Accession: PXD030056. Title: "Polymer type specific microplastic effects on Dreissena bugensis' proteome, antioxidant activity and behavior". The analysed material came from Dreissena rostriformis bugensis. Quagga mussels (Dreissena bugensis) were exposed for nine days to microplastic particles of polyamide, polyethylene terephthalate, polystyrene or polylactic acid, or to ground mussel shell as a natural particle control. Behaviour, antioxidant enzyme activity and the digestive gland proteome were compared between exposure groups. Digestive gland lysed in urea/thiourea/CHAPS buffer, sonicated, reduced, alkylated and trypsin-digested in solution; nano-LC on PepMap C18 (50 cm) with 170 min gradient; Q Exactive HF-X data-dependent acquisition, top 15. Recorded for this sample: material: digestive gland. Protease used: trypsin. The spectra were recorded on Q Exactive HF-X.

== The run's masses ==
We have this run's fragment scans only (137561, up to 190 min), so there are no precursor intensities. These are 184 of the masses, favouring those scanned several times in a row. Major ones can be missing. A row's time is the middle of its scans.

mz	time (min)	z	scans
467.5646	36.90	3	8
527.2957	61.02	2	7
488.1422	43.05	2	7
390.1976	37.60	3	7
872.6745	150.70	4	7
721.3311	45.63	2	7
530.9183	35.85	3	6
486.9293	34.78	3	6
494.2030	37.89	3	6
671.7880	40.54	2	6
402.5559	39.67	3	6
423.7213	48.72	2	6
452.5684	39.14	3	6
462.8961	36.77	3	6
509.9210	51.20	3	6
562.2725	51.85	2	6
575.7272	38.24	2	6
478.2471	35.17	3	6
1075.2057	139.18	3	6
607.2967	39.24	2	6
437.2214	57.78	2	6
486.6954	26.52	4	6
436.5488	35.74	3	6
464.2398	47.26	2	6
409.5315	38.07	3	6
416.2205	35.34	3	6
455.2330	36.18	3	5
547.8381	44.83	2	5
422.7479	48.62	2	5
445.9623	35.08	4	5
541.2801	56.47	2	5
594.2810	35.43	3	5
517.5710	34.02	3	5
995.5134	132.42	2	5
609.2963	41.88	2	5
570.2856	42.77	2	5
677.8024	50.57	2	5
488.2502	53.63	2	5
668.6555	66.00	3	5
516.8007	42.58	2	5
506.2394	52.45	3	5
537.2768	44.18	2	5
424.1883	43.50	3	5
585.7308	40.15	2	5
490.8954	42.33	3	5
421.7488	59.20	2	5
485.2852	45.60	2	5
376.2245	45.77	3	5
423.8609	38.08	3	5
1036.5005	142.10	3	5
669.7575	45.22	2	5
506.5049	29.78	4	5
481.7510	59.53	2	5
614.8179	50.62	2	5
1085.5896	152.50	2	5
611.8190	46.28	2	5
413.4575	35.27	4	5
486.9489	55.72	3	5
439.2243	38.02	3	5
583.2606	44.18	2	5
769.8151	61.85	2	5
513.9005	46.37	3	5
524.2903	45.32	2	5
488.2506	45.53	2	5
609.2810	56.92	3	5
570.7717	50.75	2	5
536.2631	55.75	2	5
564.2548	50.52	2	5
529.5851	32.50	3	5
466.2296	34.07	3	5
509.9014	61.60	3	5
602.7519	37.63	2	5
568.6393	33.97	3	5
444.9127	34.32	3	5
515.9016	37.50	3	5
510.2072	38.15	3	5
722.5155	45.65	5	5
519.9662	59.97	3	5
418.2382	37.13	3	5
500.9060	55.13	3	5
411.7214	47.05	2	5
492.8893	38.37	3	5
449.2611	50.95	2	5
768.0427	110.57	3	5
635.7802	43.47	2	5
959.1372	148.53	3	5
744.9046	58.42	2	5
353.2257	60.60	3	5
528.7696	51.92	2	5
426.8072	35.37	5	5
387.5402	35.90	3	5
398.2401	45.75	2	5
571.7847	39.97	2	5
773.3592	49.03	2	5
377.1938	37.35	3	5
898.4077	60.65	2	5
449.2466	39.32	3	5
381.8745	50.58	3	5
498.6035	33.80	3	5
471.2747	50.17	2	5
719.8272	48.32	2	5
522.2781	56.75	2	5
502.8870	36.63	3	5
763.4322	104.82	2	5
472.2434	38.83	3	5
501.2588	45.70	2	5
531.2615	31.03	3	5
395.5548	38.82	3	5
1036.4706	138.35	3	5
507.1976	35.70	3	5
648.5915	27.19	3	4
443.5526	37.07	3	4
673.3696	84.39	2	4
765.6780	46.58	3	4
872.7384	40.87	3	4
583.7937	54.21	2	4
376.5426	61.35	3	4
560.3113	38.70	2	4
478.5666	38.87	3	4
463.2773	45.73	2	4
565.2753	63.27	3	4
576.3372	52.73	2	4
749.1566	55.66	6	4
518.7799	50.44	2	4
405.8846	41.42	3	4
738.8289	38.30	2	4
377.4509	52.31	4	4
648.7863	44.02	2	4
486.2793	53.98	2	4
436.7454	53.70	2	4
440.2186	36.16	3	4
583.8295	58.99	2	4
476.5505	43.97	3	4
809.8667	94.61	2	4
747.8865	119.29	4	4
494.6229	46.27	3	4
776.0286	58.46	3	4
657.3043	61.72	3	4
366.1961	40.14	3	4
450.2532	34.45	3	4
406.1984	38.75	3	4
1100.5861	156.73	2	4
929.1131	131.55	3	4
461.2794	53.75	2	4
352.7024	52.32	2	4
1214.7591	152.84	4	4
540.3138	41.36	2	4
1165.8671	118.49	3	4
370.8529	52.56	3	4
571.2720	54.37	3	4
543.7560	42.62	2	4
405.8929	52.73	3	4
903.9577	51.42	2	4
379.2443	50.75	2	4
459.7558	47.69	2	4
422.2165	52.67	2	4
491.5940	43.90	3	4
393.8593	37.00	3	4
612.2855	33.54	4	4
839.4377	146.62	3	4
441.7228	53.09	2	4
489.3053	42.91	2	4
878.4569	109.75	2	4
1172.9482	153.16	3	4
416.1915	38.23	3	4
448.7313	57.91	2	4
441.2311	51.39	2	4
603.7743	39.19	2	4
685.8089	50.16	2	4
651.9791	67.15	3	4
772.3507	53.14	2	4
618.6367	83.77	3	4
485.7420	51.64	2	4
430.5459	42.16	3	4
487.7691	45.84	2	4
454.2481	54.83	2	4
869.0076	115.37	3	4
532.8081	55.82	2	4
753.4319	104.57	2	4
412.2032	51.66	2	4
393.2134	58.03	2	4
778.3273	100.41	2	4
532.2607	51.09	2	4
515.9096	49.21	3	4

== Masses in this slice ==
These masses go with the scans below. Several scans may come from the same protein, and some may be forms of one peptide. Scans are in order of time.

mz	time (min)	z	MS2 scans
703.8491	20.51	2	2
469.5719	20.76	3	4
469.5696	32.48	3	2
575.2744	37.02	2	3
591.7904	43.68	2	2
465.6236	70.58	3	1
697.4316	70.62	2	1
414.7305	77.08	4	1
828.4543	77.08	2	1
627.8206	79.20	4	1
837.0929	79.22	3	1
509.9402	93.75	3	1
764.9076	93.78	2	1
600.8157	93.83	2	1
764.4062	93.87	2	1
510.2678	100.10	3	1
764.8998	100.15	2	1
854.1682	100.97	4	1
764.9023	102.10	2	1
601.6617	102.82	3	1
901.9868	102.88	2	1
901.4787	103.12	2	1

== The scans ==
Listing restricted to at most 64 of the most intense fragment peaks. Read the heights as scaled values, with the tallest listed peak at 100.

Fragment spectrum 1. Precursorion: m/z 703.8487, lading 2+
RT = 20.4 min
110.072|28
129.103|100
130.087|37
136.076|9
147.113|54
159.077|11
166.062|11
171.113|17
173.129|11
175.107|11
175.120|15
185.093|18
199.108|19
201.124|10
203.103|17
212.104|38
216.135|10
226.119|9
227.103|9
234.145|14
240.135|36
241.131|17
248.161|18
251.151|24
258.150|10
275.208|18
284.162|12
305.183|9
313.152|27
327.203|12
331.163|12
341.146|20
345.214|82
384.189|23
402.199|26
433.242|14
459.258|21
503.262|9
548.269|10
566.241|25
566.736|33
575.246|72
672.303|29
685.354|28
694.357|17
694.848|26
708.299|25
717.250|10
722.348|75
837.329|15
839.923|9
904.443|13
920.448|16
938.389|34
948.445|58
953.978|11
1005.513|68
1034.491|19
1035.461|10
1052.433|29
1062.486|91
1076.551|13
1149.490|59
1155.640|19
ID: TRYATEPENPTK
Assignment confidence: 90%
From: Large ribosomal subunit protein uL22 (DPMN_110398, A0A9D4KBY9, Dreissena polymorpha)
Peak assignments: 129.103 = y1-H2O | 1062.486 = b9 | 345.214 = y3 | 722.348 = b6 | 948.445 = b8 | 147.113 = y1 | 130.087 = y1-NH3 | 685.354 = y6 | 313.152 = int NPT | 694.848 = parent-H2O++ | 459.258 = y4 | 341.146 = int PEN | 1034.491 = a9 | 248.161 = y2 | 694.357 = a6 | 241.131 = b2-NH3 | 920.448 = a8 | 327.203 = y3-H2O | 136.076 = imm. Y

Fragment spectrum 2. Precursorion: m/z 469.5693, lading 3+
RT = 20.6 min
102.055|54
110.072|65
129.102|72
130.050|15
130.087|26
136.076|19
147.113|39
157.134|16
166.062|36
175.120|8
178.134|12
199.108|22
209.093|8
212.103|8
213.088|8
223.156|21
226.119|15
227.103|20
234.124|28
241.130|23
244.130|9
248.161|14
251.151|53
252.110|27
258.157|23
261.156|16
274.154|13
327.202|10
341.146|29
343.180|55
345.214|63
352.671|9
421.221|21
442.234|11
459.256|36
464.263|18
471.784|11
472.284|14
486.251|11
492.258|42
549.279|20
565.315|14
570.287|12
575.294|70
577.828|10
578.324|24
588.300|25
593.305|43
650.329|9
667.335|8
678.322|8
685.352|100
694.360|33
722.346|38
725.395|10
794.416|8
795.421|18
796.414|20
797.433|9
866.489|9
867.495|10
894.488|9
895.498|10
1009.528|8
Same neutral mass as scan 1, at another charge and at about the same time. Recurring here: scan 1's b6, y1, y2, y3, y4 and y6.
ID: TRYATEPENPTK
Assignment confidence: 99%
From: Large ribosomal subunit protein uL22 (DPMN_110398, A0A9D4KBY9, Dreissena polymorpha)
Peak assignments: 685.352 = y6 | 129.102 = y1-H2O | 575.294 = b5-H2O | 345.214 = y3 | 343.180 = y6++ | 102.055 = imm. E | 593.305 = b5 | 492.258 = b4 | 147.113 = y1 | 722.346 = b6 | 459.256 = y4 | 341.146 = int PEN | 130.087 = y1-NH3 | 588.300 = y5 | 258.157 = b2 | 241.130 = b2-NH3 | 199.108 = int PT | 421.221 = b3 | 227.103 = int EP | 136.076 = imm. Y | 464.263 = a4 | 248.161 = y2 | 570.287 = y5-H2O | 442.234 = y4-NH3 | 327.202 = y3-H2O | 352.671 = b6-H2O++ | 209.093 = int EP-H2O | 212.103 = int NP

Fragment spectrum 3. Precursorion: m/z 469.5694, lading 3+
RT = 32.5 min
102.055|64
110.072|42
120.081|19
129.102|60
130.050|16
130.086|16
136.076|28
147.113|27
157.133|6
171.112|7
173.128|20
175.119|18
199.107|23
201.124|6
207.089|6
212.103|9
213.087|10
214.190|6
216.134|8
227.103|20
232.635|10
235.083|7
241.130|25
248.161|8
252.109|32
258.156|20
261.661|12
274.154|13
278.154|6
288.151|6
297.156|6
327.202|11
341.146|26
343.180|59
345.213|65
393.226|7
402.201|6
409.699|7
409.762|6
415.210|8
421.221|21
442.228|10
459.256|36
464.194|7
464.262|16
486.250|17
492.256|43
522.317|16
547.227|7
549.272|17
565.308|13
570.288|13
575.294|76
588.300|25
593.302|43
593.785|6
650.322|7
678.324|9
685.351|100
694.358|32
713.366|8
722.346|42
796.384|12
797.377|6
The same precursor as scan 2, but 12 min later. The peaks in common include scan 2's b6, y1, y2, y3, y4, y5, y6 and y6++.
ID: TRYATEPENPTK
Assignment confidence: 99%
From: Large ribosomal subunit protein uL22 (DPMN_110398, A0A9D4KBY9, Dreissena polymorpha)
Peak assignments: 685.351 = y6 | 575.294 = b5-H2O | 345.213 = y3 | 102.055 = imm. E | 129.102 = y1-H2O | 343.180 = y6++ | 593.302 = b5 | 492.256 = b4 | 722.346 = b6 | 459.256 = y4 | 136.076 = imm. Y | 147.113 = y1 | 341.146 = int PEN | 588.300 = y5 | 241.130 = b2-NH3 | 199.107 = int PT | 421.221 = b3 | 227.103 = int EP | 258.156 = b2 | 464.262 = a4 | 130.086 = y1-NH3 | 570.288 = y5-H2O | 565.308 = a5 | 796.384 = y7-H2O | 327.202 = y3-H2O | 442.228 = y4-NH3 | 212.103 = int NP | 248.161 = y2 | 171.112 = int PT-CO | 393.226 = a3 | 288.151 = b5-H2O++ | 297.156 = b5++

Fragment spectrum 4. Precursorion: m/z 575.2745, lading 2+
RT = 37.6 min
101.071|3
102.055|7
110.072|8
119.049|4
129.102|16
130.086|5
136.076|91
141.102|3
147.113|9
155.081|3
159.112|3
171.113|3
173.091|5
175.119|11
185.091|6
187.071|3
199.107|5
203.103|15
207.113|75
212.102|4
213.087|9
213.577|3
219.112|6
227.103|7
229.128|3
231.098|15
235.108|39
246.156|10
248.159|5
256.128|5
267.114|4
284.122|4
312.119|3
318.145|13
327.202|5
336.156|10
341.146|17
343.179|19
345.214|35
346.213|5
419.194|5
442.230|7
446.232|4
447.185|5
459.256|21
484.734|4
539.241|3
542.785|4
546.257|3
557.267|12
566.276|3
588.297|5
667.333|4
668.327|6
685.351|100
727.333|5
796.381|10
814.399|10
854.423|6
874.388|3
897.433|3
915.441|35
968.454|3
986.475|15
Compared with scan 1, this peptide measures about 257.15 Da lighter. The peaks in common include scan 1's y1, y2, y3, y4 and y6.
ID: YATEPENPTK
Assignment confidence: 99%
From: Large ribosomal subunit protein uL22 (DPMN_110398, A0A9D4KBY9, Dreissena polymorpha)
Peak assignments: 685.351 = y6 | 136.076 = imm. Y | 207.113 = a2 | 235.108 = b2 | 345.214 = y3 | 915.441 = y8 | 459.256 = y4 | 343.179 = y6++ | 341.146 = int PEN | 129.102 = y1-H2O | 231.098 = int TE | 203.103 = int TE-CO | 986.475 = y9 | 318.145 = b3-H2O | 814.399 = y7 | 336.156 = b3 | 796.381 = y7-H2O | 147.113 = y1 | 213.087 = int TE-H2O | 442.230 = y4-NH3 | 102.055 = imm. E | 227.103 = int EP | 668.327 = y6-NH3 | 588.297 = y5 | 248.159 = y2 | 130.086 = y1-NH3 | 199.107 = int PT | 173.091 = int AT | 447.185 = b4-H2O | 327.202 = y3-H2O | 484.734 = y9-H2O++ | 667.333 = y6-H2O | 212.102 = int NP | 171.113 = int PT-CO | 155.081 = int AT-H2O | 566.276 = parent-H2O++ | 897.433 = y8-H2O

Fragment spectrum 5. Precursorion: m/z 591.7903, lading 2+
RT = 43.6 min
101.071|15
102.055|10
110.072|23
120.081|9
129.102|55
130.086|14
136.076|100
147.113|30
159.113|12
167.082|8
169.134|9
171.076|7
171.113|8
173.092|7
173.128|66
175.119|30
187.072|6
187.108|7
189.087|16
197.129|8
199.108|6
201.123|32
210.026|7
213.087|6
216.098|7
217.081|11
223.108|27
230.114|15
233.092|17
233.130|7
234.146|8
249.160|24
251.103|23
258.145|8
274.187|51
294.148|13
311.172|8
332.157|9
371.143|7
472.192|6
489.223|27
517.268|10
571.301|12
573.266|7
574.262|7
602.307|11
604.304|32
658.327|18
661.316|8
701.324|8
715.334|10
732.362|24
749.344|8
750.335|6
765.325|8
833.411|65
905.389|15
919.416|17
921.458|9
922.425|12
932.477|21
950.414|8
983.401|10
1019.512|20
ID: YSVTQSQDVR
Assignment confidence: 99%
From: SHSP domain-containing protein (DPMN_007994, A0A9D4RWX0, Dreissena polymorpha)
Peak assignments: 136.076 = imm. Y | 173.128 = int VT-CO | 833.411 = y7 | 274.187 = y2 | 201.123 = int VT | 604.304 = y5 | 175.119 = y1 | 223.108 = a2 | 732.362 = y6 | 251.103 = b2 | 932.477 = y8 | 1019.512 = y9 | 233.092 = b2-H2O | 230.114 = int TQ | 101.071 = imm. Q | 159.113 = int SV-CO | 517.268 = y4 | 715.334 = y6-NH3 | 332.157 = b3-H2O | 187.108 = int SV | 216.098 = int QS

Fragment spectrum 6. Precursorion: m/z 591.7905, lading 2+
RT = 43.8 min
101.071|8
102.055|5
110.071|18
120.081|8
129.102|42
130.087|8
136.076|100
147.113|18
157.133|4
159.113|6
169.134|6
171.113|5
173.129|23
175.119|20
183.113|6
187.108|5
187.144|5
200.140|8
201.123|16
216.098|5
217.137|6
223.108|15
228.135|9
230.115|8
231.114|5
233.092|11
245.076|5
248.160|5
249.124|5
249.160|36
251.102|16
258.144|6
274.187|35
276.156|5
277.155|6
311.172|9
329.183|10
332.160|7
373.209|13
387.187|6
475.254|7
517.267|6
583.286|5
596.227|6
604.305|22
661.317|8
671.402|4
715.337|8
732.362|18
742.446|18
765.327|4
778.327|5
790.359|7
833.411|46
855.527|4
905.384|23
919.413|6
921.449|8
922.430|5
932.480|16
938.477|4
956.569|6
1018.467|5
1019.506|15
Same precursor as scan 5 and at about the same time. Shared peaks include that scan's b2, y1, y2, y5, y6, y7, y8 and y9.
ID: YSVTQSQDVR
Assignment confidence: 99%
From: SHSP domain-containing protein (DPMN_007994, A0A9D4RWX0, Dreissena polymorpha)
Peak assignments: 136.076 = imm. Y | 833.411 = y7 | 274.187 = y2 | 173.129 = int VT-CO | 604.305 = y5 | 175.119 = y1 | 732.362 = y6 | 251.102 = b2 | 932.480 = y8 | 201.123 = int VT | 223.108 = a2 | 1019.506 = y9 | 233.092 = b2-H2O | 329.183 = int VTQ | 311.172 = int VTQ-H2O | 230.115 = int TQ | 101.071 = imm. Q | 715.337 = y6-NH3 | 332.160 = b3-H2O | 159.113 = int SV-CO | 183.113 = int VT-H2O | 187.108 = int SV | 216.098 = int QS

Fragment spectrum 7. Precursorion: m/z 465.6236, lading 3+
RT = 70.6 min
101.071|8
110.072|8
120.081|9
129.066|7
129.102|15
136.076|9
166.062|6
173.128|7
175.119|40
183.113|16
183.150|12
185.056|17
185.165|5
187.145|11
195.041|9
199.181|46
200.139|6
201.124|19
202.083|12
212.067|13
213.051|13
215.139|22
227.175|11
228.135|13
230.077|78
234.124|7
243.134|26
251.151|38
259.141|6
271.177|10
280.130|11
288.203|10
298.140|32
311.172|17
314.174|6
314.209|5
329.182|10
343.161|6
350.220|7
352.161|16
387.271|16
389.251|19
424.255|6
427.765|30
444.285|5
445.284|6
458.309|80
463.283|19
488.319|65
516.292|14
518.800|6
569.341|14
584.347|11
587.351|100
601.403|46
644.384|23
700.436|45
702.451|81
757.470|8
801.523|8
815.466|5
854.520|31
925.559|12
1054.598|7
ID: LIIEAPIKNQVR isolated at M+1
Assignment confidence: 99%
From: SHSP domain-containing protein (DPMN_007994, A0A9D4RWX0, Dreissena polymorpha)
Peak assignments: 199.181 = a2 | 175.119 = y1 | 298.140 = int EAP | 854.520 = y7 | 427.765 = y7++ | 644.384 = y5 | 463.283 = y8++ | 516.292 = y4 | 925.559 = y8 | 280.130 = int EAP-H2O | 584.347 = y10++ | 227.175 = b2 | 757.470 = y6 | 101.071 = imm. Q | 1054.598 = y9 | 314.174 = int IEA | 518.800 = y9-H2O++

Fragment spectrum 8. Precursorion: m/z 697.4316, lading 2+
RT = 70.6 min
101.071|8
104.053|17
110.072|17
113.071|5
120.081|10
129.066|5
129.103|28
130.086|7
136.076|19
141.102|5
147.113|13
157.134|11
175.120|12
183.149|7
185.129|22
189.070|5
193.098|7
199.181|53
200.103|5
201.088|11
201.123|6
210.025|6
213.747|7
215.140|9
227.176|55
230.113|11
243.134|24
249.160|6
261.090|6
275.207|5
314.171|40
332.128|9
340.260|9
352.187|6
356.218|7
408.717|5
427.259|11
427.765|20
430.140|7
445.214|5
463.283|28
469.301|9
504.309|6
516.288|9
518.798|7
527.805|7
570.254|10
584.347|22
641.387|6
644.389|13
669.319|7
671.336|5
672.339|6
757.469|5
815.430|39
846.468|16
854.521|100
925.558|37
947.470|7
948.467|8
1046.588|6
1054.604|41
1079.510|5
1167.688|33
ID: LIIEAPIKNQVR
Assignment confidence: 99%
From: SHSP domain-containing protein (DPMN_007994, A0A9D4RWX0, Dreissena polymorpha)
Peak assignments: 854.521 = y7 | 227.176 = b2 | 199.181 = a2 | 1054.604 = y9 | 314.171 = int IEA | 925.558 = y8 | 1167.688 = y10 | 463.283 = y8++ | 243.134 = int IE | 584.347 = y10++ | 427.765 = y7++ | 644.389 = y5 | 175.120 = y1 | 201.088 = int EA | 340.260 = b3 | 215.140 = int IE-CO | 516.288 = y4 | 469.301 = b4 | 101.071 = imm. Q | 527.805 = y9++ | 518.798 = y9-H2O++ | 356.218 = int IIE | 757.469 = y6

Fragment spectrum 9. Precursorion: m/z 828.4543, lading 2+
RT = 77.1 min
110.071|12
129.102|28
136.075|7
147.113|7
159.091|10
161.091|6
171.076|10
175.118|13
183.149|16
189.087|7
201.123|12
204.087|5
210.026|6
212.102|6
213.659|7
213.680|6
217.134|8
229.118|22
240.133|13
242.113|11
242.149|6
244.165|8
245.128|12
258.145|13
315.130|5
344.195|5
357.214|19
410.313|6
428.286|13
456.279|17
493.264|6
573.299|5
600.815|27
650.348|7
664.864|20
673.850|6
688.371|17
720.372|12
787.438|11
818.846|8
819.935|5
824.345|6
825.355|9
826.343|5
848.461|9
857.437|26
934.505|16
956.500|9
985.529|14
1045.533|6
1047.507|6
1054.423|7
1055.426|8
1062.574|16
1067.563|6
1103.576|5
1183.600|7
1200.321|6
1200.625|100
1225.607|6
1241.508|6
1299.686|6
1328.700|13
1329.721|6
ID: KEVVPFVHFNGAVGR
Assignment confidence: 99%
From: Large ribosomal subunit protein uL22 (DPMN_110398, A0A9D4KBY9, Dreissena polymorpha)
Peak assignments: 1200.625 = y11 | 600.815 = y11++ | 857.437 = y8 | 229.118 = int EV | 357.214 = b3 | 456.279 = b4 | 428.286 = a4 | 258.145 = b2 | 240.133 = b2-H2O | 175.118 = y1 | 110.071 = imm. H | 245.128 = int PF | 720.372 = y7 | 201.123 = int EV-CO | 956.500 = y9 | 217.134 = int PF-CO | 650.348 = y12++ | 1183.600 = y11-NH3 | 1299.686 = y12 | 573.299 = y6 | 1103.576 = y10 | 344.195 = int VPF | 819.935 = parent-NH3++

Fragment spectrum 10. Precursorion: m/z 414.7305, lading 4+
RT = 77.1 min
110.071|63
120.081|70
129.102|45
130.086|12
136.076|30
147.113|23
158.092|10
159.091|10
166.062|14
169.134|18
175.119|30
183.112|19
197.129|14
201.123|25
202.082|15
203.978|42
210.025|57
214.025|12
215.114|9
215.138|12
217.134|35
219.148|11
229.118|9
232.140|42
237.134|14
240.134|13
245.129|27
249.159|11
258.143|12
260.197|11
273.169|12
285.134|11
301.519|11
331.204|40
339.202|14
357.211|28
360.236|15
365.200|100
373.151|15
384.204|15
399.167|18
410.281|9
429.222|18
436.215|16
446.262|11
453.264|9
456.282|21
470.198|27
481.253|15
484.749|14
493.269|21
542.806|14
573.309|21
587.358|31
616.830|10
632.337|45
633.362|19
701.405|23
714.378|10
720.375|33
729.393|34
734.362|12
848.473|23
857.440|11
ID: EVVPFVHFNGAVGRK
Assignment confidence: 99%
From: Large ribosomal subunit protein uL22 (DPMN_110398, A0A9D4KBY9, Dreissena polymorpha)
Peak assignments: 120.081 = imm. F | 110.071 = imm. H | 129.102 = y1-H2O | 587.358 = y6 | 201.123 = a2 | 701.405 = y7 | 848.473 = y8 | 147.113 = y1 | 493.269 = y9++ | 384.204 = int FVH | 360.236 = y3 | 481.253 = int PFVH | 542.806 = y10++ | 130.086 = y1-NH3 | 229.118 = b2

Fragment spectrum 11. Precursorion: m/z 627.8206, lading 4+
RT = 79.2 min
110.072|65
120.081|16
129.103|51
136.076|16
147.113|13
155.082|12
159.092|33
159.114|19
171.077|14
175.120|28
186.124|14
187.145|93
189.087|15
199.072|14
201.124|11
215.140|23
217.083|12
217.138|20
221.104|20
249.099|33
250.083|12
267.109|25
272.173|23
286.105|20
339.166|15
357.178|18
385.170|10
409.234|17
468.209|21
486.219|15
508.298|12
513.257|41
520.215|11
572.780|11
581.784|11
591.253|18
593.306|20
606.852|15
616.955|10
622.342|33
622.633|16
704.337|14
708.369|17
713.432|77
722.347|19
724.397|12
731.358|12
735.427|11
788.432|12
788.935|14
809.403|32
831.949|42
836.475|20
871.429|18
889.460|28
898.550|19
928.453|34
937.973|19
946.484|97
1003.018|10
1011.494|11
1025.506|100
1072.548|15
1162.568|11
ID: ESSVTINDSQNRPMITINVHPR
Assignment confidence: 99%
From: SHSP domain-containing protein (DPMN_007994, A0A9D4RWX0, Dreissena polymorpha)
Peak assignments: 946.484 = y16++ | 110.072 = imm. H | 831.949 = y14++ | 622.342 = y5 | 175.120 = y1 | 889.460 = y15++ | 272.173 = y2 | 836.475 = y7 | 593.306 = y15+++ | 286.105 = b3-H2O | 937.973 = y16-NH3++ | 409.234 = y3 | 189.087 = a2 | 486.219 = b5-H2O | 199.072 = b2-H2O | 788.935 = y13++ isotope | 724.397 = y12++ | 508.298 = y4 | 731.358 = b7 | 788.432 = y13++ | 217.083 = b2 | 735.427 = y6 | 1003.018 = y17++ | 385.170 = b4-H2O
Probable second peptide in the scan: EHGVDAIHPGYGFLSER (3+, m/z 628.64): 267.109 = b2 | 708.369 = y6 | 722.347 = b7 | 871.429 = y7 | 928.453 = y8 | 1025.506 = y9 | 1162.568 = y10

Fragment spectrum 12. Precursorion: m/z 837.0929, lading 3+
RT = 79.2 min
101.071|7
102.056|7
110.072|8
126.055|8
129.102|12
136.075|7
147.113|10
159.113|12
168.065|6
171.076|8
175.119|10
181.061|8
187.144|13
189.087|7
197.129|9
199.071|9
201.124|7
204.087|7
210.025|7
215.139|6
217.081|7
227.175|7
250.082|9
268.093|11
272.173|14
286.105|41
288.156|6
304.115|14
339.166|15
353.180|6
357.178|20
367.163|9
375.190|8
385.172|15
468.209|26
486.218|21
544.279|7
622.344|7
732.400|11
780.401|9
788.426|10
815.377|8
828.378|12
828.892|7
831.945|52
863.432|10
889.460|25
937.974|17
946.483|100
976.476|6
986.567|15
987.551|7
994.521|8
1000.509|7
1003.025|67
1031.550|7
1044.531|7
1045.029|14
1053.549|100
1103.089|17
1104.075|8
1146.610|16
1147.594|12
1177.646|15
ID: ESSVTINDSQNRPMITINVHPR isolated at M+1
Assignment confidence: 99%
From: SHSP domain-containing protein (DPMN_007994, A0A9D4RWX0, Dreissena polymorpha)
Peak assignments: 946.483 = y16++ | 1053.549 = y18++ | 1003.025 = y17++ | 831.945 = y14++ | 286.105 = b3-H2O | 889.460 = y15++ | 486.218 = b5-H2O | 937.974 = y16-NH3++ | 1103.089 = y19++ | 1146.610 = y20++ | 385.172 = b4-H2O | 1177.646 = y10 | 1045.029 = y18-NH3++ | 304.115 = b3 | 272.173 = y2 | 187.144 = int TI-CO | 828.378 = b8-H2O | 175.119 = y1 | 788.426 = y13++ | 199.071 = b2-H2O | 197.129 = int TI-H2O | 375.190 = int SSVT | 994.521 = y17-NH3++ | 110.072 = imm. H | 189.087 = a2 | 217.081 = b2 | 102.056 = a1 | 622.344 = y5 | 201.124 = int VT | 101.071 = imm. Q | 1044.531 = y18-H2O++ | 215.139 = int TI | 288.156 = int SVT

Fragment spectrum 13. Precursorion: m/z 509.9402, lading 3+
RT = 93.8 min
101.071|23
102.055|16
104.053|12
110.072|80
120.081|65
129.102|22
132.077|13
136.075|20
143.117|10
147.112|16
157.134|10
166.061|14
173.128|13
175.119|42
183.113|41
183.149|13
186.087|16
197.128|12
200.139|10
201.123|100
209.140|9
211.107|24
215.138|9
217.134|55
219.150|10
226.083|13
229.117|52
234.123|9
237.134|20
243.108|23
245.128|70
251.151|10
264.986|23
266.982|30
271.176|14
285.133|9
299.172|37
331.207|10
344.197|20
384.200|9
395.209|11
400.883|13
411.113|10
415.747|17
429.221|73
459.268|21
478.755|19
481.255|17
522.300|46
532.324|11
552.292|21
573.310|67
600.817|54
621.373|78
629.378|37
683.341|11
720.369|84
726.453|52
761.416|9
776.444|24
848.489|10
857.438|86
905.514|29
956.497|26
Relative to scan 10, the neutral mass is about 128.09 Da lighter. Recurring here: that scan's b2. Moved by the same mass, divided by the ion's charge: that scan's y6 to 459.268 (y5 here), y7 to 573.310 (y6 here), y8 to 720.369 (y7 here), y9++ to 429.221 (y8++ here), y10++ to 478.755 (y9++ here).
ID: EVVPFVHFNGAVGR
Assignment confidence: 99%
From: Large ribosomal subunit protein uL22 (DPMN_110398, A0A9D4KBY9, Dreissena polymorpha)
Peak assignments: 201.123 = a2 | 857.438 = y8 | 720.369 = y7 | 110.072 = imm. H | 429.221 = y8++ | 245.128 = int PF | 573.310 = y6 | 120.081 = imm. F | 217.134 = int PF-CO | 600.817 = y11++ | 229.117 = b2 | 175.119 = y1 | 956.497 = y9 | 211.107 = b2-H2O | 243.108 = int NGA | 459.268 = y5 | 552.292 = y10++ | 237.134 = int VH | 344.197 = int VPF | 478.755 = y9++ | 481.255 = int PFVH | 102.055 = a1 | 400.883 = y11+++ | 197.128 = int VP | 331.207 = y3 | 285.133 = int HF | 384.200 = int FVH | 209.140 = int VH-CO

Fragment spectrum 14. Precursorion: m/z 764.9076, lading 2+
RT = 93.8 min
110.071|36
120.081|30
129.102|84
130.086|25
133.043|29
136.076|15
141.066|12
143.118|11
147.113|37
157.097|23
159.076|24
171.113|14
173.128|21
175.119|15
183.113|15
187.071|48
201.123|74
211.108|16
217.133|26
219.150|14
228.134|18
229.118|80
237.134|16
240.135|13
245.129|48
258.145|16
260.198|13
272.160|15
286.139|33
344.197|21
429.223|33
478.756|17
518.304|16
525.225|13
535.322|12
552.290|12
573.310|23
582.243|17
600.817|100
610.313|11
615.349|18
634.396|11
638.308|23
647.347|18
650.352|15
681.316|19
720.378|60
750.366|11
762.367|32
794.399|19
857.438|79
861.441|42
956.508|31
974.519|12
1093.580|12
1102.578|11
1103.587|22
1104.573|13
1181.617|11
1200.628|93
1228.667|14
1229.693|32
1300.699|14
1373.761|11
ID: EVVPFVHFNGAVGR isolated at M+1
Assignment confidence: 99%
From: Large ribosomal subunit protein uL22 (DPMN_110398, A0A9D4KBY9, Dreissena polymorpha)
Peak assignments: 600.817 = y11++ | 1200.628 = y11 | 129.102 = int VG-CO | 229.118 = b2 | 857.438 = y8 | 201.123 = a2 | 720.378 = y7 | 245.129 = int PF | 110.071 = imm. H | 429.223 = y8++ | 956.508 = y9 | 120.081 = imm. F | 217.133 = int PF-CO | 157.097 = int VG | 573.310 = y6 | 344.197 = int VPF | 228.134 = int GAV | 478.756 = y9++ | 211.108 = b2-H2O | 237.134 = int VH | 650.352 = y12++ | 175.119 = y1 | 171.113 = int AV | 552.290 = y10++ | 143.118 = int AV-CO

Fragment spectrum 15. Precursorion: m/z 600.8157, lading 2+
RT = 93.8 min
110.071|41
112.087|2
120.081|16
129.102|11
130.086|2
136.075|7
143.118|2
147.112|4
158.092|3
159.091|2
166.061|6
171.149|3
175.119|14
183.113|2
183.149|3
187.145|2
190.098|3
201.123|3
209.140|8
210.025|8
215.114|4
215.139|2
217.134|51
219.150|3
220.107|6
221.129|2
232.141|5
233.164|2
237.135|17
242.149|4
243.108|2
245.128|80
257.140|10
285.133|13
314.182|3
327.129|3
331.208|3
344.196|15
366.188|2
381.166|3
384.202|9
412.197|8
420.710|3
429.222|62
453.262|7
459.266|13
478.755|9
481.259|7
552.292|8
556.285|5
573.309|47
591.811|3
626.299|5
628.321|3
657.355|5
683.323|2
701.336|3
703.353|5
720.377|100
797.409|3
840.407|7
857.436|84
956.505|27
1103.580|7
Compared with scan 13, the neutral mass is about 327.18 Da lighter. Recurring here: scan 13's y5, y6, y7, y8, y8++, y9, y9++ and y10++.
ID: PFVHFNGAVGR
Assignment confidence: 99%
From: Large ribosomal subunit protein uL22 (DPMN_110398, A0A9D4KBY9, Dreissena polymorpha)
Peak assignments: 720.377 = y7 | 857.436 = y8 | 245.128 = b2 | 429.222 = y8++ | 217.134 = a2 | 573.309 = y6 | 110.071 = imm. H | 956.505 = y9 | 237.135 = int VH | 120.081 = imm. F | 344.196 = b3 | 175.119 = y1 | 459.266 = y5 | 285.133 = int HF | 257.140 = int HF-CO | 384.202 = int FVH | 478.755 = y9++ | 209.140 = int VH-CO | 552.292 = y10++ | 481.259 = b4 | 453.262 = a4 | 840.407 = y8-NH3 | 1103.580 = y10 | 232.141 = y2 | 556.285 = y6-NH3 | 703.353 = y7-NH3 | 215.114 = y2-NH3 | 158.092 = y1-NH3 | 628.321 = b5 | 331.208 = y3 | 314.182 = y3-NH3 | 420.710 = y8-NH3++ | 591.811 = parent-H2O++ | 243.108 = int NGA | 112.087 = imm. R-NH3

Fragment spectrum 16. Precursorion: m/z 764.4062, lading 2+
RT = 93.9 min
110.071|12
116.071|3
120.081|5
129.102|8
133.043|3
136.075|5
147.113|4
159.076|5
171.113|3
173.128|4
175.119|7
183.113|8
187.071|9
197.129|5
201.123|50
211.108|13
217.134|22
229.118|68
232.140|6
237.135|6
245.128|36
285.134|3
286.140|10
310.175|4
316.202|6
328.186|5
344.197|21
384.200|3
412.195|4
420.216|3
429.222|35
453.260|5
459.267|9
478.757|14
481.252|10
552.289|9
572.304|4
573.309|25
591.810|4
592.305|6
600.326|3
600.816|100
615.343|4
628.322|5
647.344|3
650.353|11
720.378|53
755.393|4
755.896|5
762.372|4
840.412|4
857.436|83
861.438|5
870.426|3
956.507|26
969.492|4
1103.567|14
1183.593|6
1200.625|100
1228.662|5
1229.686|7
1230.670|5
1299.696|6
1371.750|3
The same neutral mass as scan 13, at another charge and at about the same time. Recurring here: that scan's y6, y7, y8, y8++, y9, y9++, y10++ and y11++.
ID: EVVPFVHFNGAVGR
Assignment confidence: 99%
From: Large ribosomal subunit protein uL22 (DPMN_110398, A0A9D4KBY9, Dreissena polymorpha)
Peak assignments: 600.816 = y11++ | 1200.625 = y11 | 857.436 = y8 | 229.118 = b2 | 720.378 = y7 | 201.123 = a2 | 245.128 = int PF | 429.222 = y8++ | 956.507 = y9 | 573.309 = y6 | 217.134 = int PF-CO | 344.197 = int VPF | 478.757 = y9++ | 1103.567 = y10 | 211.108 = b2-H2O | 110.071 = imm. H | 650.353 = y12++ | 481.252 = int PFVH | 459.267 = y5 | 552.289 = y10++ | 175.119 = y1 | 1299.696 = y12 | 1183.593 = y11-NH3 | 237.135 = int VH | 232.140 = y2 | 592.305 = y11-NH3++ | 755.896 = parent-NH3++ | 628.322 = int PFVHF | 328.186 = b3 | 197.129 = int VP | 120.081 = imm. F | 572.304 = b5 | 840.412 = y8-NH3 | 310.175 = b3-H2O | 384.200 = int FVH | 171.113 = int AV | 285.134 = int HF

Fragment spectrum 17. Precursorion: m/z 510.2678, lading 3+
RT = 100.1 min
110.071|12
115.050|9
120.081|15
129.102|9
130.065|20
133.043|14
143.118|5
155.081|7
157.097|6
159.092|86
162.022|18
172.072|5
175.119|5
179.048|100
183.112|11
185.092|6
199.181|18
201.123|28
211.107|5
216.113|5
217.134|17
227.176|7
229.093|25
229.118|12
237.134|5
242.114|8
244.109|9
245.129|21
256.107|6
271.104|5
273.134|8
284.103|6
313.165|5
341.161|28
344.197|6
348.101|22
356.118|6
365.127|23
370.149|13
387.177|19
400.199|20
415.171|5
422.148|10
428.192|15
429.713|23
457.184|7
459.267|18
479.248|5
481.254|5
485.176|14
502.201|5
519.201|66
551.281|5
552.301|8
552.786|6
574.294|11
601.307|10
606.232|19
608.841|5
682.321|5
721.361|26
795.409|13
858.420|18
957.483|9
Compared with scan 13, this peptide measures about 0.98 Da heavier. Recurring here: scan 13's b2, y1 and y5. Shifted by that mass, divided by the ion's charge: scan 13's y6 to 574.294, y7 to 721.361, y8 to 858.420, y8++ to 429.713, y9 to 957.483.
ID: EVVPFVHFN[Deamidated]GAVGR
Assignment confidence: 99%
From: Large ribosomal subunit protein uL22 (DPMN_110398, A0A9D4KBY9, Dreissena polymorpha)
Peak assignments: 201.123 = a2 | 721.361 = y7 | 429.713 = y8++ | 459.267 = y5 | 858.420 = y8 | 120.081 = imm. F | 110.071 = imm. H | 229.118 = b2 | 574.294 = y6 | 601.307 = y11++ | 957.483 = y9 | 457.184 = int HFN[Deamidated]G | 552.786 = y10++ | 344.197 = int VPF | 479.248 = y9++ | 211.107 = b2-H2O | 481.254 = int PFVH | 175.119 = y1

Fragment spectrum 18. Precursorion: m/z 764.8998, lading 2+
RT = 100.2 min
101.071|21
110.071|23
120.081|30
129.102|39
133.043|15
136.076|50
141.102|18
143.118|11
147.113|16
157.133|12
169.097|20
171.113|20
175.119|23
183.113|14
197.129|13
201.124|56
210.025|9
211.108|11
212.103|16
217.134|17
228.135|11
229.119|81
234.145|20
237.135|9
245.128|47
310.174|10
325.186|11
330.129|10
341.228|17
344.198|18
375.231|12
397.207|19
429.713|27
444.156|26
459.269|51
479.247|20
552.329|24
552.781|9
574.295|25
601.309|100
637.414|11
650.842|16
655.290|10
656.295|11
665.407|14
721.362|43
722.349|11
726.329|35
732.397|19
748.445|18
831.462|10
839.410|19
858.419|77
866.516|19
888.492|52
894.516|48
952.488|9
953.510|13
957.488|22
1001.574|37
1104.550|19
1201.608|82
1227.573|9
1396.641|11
Same neutral mass as scan 17, in a different charge state and at about the same time. The peaks in common include that scan's y6, y7, y8, y8++, y9, y9++, y10++ and y11++.
ID: EVVPFVHFN[Deamidated]GAVGR
Assignment confidence: 99%
From: Large ribosomal subunit protein uL22 (DPMN_110398, A0A9D4KBY9, Dreissena polymorpha)
Peak assignments: 601.309 = y11++ | 1201.608 = y11 | 229.119 = b2 | 858.419 = y8 | 201.124 = a2 | 459.269 = y5 | 245.128 = int PF | 721.362 = y7 | 120.081 = imm. F | 429.713 = y8++ | 574.295 = y6 | 175.119 = y1 | 110.071 = imm. H | 957.488 = y9 | 171.113 = int AV | 479.247 = y9++ | 1104.550 = y10 | 344.198 = int VPF | 217.134 = int PF-CO | 650.842 = y12++ | 197.129 = int VP | 228.135 = int GAV | 211.108 = b2-H2O | 143.118 = int AV-CO | 310.174 = b3-H2O | 237.135 = int VH | 552.781 = y10++

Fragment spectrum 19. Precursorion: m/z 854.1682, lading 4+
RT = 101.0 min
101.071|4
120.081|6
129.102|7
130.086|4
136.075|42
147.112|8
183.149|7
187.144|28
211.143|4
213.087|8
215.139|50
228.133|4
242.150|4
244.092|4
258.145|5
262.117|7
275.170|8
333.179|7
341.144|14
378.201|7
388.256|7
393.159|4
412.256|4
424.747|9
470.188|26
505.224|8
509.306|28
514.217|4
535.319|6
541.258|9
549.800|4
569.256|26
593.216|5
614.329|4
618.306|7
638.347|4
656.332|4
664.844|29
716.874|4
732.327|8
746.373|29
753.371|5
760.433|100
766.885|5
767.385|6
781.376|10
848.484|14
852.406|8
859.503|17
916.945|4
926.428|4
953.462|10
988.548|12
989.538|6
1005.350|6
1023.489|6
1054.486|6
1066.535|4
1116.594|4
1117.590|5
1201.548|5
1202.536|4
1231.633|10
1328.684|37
ID: none found

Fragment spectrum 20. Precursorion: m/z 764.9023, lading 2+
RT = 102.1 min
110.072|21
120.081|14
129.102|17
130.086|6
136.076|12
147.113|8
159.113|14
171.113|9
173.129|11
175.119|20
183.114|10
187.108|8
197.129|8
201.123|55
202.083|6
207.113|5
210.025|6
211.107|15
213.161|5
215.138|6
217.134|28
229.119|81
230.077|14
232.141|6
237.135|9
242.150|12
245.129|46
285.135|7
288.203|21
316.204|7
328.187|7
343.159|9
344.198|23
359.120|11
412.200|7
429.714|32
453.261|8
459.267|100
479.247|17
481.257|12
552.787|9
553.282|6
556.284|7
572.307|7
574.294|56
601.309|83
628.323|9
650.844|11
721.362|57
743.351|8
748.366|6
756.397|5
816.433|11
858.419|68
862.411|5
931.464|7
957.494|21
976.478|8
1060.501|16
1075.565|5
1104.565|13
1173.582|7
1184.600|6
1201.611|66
Same precursor as scan 18, but 2 min later. Recurring here: scan 18's y8++, y9, y9++, y10, y10++, y11, y11++ and y12++.
ID: EVVPFVHFN[Deamidated]GAVGR
Assignment confidence: 99%
From: Large ribosomal subunit protein uL22 (DPMN_110398, A0A9D4KBY9, Dreissena polymorpha)
Peak assignments: 459.267 = y5 | 601.309 = y11++ | 229.119 = b2 | 858.419 = y8 | 1201.611 = y11 | 721.362 = y7 | 574.294 = y6 | 201.123 = a2 | 245.129 = int PF | 429.714 = y8++ | 217.134 = int PF-CO | 344.198 = int VPF | 110.072 = imm. H | 957.494 = y9 | 175.119 = y1 | 479.247 = y9++ | 211.107 = b2-H2O | 120.081 = imm. F | 1104.565 = y10 | 481.257 = int PFVH | 650.844 = y12++ | 171.113 = int AV | 237.135 = int VH | 628.323 = int PFVHF | 552.787 = y10++ | 343.159 = int N[Deamidated]GAV | 743.351 = int PFVHFN[Deamidated] | 197.129 = int VP | 328.187 = b3 | 572.307 = b5 | 285.135 = int HF | 232.141 = y2

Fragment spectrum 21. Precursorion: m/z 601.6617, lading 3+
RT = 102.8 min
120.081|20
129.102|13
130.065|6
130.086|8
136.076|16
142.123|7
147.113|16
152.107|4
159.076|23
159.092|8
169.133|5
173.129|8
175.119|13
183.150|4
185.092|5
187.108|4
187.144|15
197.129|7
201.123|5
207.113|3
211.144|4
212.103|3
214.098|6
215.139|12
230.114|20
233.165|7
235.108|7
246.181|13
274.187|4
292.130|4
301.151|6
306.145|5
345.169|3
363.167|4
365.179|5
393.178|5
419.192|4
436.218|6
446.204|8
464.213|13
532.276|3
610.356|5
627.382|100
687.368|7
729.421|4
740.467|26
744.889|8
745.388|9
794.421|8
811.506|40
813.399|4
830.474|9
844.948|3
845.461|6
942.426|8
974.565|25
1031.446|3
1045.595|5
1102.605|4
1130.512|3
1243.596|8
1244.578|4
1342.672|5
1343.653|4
ID: LTVDAGEFRPEELVVK isolated at M+1
Assignment confidence: 90%
From: SHSP domain-containing protein (DPMN_007994, A0A9D4RWX0, Dreissena polymorpha)
Peak assignments: 120.081 = imm. F | 147.113 = y1 | 187.144 = a2 | 129.102 = y1-H2O | 246.181 = y2 | 215.139 = b2 | 745.388 = y13++ isotope | 130.086 = y1-NH3 | 744.889 = y13++ | 173.129 = y3++ | 794.421 = y14++ | 197.129 = b2-H2O | 687.368 = y12++ | 844.948 = y15++

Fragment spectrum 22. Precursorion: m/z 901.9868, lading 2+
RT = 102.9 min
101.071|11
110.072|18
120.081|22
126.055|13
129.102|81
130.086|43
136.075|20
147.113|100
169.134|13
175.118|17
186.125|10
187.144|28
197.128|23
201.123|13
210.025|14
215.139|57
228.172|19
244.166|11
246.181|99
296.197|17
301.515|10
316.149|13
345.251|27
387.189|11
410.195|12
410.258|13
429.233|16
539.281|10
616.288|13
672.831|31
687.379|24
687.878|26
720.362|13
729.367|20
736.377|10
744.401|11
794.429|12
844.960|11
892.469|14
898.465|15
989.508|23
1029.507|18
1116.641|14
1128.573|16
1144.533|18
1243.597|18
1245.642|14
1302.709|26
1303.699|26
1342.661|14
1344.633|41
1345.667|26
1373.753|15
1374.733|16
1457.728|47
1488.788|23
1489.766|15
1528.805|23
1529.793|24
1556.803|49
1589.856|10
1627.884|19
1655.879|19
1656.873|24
ID: LTVDAGEFRPEELVVK isolated at M+1
Assignment confidence: 99%
From: SHSP domain-containing protein (DPMN_007994, A0A9D4RWX0, Dreissena polymorpha)
Peak assignments: 147.113 = y1 | 246.181 = y2 | 129.102 = y1-H2O | 215.139 = b2 | 1556.803 = b14 | 1457.728 = b13 | 130.086 = y1-NH3 | 1344.633 = b12 | 672.831 = b12++ | 187.144 = a2 | 345.251 = y3 | 1302.709 = y11 | 687.878 = y12++ isotope | 687.379 = y12++ | 1656.873 = b15 isotope | 989.508 = b9 | 197.128 = b2-H2O | 1488.788 = y13 | 1528.805 = a14 | 120.081 = imm. F | 729.367 = b13++ | 1655.879 = b15 | 1627.884 = a15 | 228.172 = y2-H2O | 296.197 = b3-H2O | 429.233 = b4 | 1373.753 = y12 | 1116.641 = y9 | 892.469 = parent-H2O++ | 201.123 = int TV | 316.149 = int TVD | 720.362 = b13-H2O++ | 794.429 = y14++ | 844.960 = y15++ | 387.189 = int TVDA | 736.377 = y13-NH3++ | 539.281 = b6-H2O

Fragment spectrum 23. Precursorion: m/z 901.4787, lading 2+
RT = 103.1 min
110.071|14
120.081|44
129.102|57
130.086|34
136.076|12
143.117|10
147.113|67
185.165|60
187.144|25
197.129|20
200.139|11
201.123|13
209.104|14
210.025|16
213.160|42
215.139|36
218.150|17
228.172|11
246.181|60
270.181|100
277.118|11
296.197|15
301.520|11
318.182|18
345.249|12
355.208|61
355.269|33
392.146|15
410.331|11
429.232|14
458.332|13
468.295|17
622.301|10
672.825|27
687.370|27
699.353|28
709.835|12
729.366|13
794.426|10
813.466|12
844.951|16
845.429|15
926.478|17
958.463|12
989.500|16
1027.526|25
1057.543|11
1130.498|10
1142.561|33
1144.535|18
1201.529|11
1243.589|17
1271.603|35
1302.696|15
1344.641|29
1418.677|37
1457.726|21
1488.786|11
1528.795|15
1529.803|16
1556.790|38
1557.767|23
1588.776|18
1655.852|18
ID: LTVDAGEFRPEELVVK
Assignment confidence: 90%
From: SHSP domain-containing protein (DPMN_007994, A0A9D4RWX0, Dreissena polymorpha)
Peak assignments: 147.113 = y1 | 246.181 = y2 | 129.102 = y1-H2O | 120.081 = imm. F | 1556.790 = b14 | 215.139 = b2 | 130.086 = y1-NH3 | 1344.641 = b12 | 687.370 = y12++ | 672.825 = b12++ | 187.144 = a2 | 1457.726 = b13 | 197.129 = b2-H2O | 1655.852 = b15 | 989.500 = b9 | 844.951 = y15++ | 1529.803 = a14 isotope | 1528.795 = a14 | 296.197 = b3-H2O | 1302.696 = y11 | 429.232 = b4 | 458.332 = y4 | 729.366 = b13++ | 813.466 = y7 | 345.249 = y3 | 228.172 = y2-H2O | 1488.786 = y13 | 794.426 = y14++

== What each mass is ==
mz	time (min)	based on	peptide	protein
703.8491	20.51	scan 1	TRYATEPENPTK	Large ribosomal subunit protein uL22 (A0A9D4KBY9)
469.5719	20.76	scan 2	TRYATEPENPTK	Large ribosomal subunit protein uL22 (A0A9D4KBY9)
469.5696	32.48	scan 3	TRYATEPENPTK	Large ribosomal subunit protein uL22 (A0A9D4KBY9)
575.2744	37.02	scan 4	YATEPENPTK	Large ribosomal subunit protein uL22 (A0A9D4KBY9)
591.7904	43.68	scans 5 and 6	YSVTQSQDVR	SHSP domain-containing protein (A0A9D4RWX0)
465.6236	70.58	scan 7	LIIEAPIKNQVR isolated at M+1	SHSP domain-containing protein (A0A9D4RWX0)
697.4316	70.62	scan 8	LIIEAPIKNQVR	SHSP domain-containing protein (A0A9D4RWX0)
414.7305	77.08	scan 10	EVVPFVHFNGAVGRK	Large ribosomal subunit protein uL22 (A0A9D4KBY9)
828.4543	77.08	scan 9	KEVVPFVHFNGAVGR	Large ribosomal subunit protein uL22 (A0A9D4KBY9)
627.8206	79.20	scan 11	ESSVTINDSQNRPMITINVHPR	SHSP domain-containing protein (A0A9D4RWX0)
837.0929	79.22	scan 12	ESSVTINDSQNRPMITINVHPR isolated at M+1	SHSP domain-containing protein (A0A9D4RWX0)
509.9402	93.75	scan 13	EVVPFVHFNGAVGR	Large ribosomal subunit protein uL22 (A0A9D4KBY9)
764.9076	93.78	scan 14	EVVPFVHFNGAVGR isolated at M+1	Large ribosomal subunit protein uL22 (A0A9D4KBY9)
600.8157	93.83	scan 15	PFVHFNGAVGR	Large ribosomal subunit protein uL22 (A0A9D4KBY9)
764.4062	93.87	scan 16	EVVPFVHFNGAVGR	Large ribosomal subunit protein uL22 (A0A9D4KBY9)
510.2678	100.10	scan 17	EVVPFVHFN[Deamidated]GAVGR	Large ribosomal subunit protein uL22 (A0A9D4KBY9)
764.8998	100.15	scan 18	EVVPFVHFN[Deamidated]GAVGR	Large ribosomal subunit protein uL22 (A0A9D4KBY9)
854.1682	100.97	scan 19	unknown	-
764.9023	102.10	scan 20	EVVPFVHFN[Deamidated]GAVGR	Large ribosomal subunit protein uL22 (A0A9D4KBY9)
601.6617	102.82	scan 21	LTVDAGEFRPEELVVK isolated at M+1	SHSP domain-containing protein (A0A9D4RWX0)
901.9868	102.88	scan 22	LTVDAGEFRPEELVVK isolated at M+1	SHSP domain-containing protein (A0A9D4RWX0)
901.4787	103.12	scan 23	LTVDAGEFRPEELVVK	SHSP domain-containing protein (A0A9D4RWX0)

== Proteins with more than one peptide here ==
- Scans 1, 2, 3, 4, 9, 10, 13, 14, 15, 16, 17, 18 and 20: 6 peptides of Large ribosomal subunit protein uL22 (DPMN_110398, A0A9D4KBY9, Dreissena polymorpha). These scans cover residues 2-13 and 55-70 of its 186 residues.
- Scans 5, 6, 7, 8, 11, 12, 21, 22 and 23: 4 peptides of SHSP domain-containing protein (DPMN_007994, A0A9D4RWX0, Dreissena polymorpha). These scans cover residues 210-225, 275-286, 288-297 and 304-325 of its 325 residues.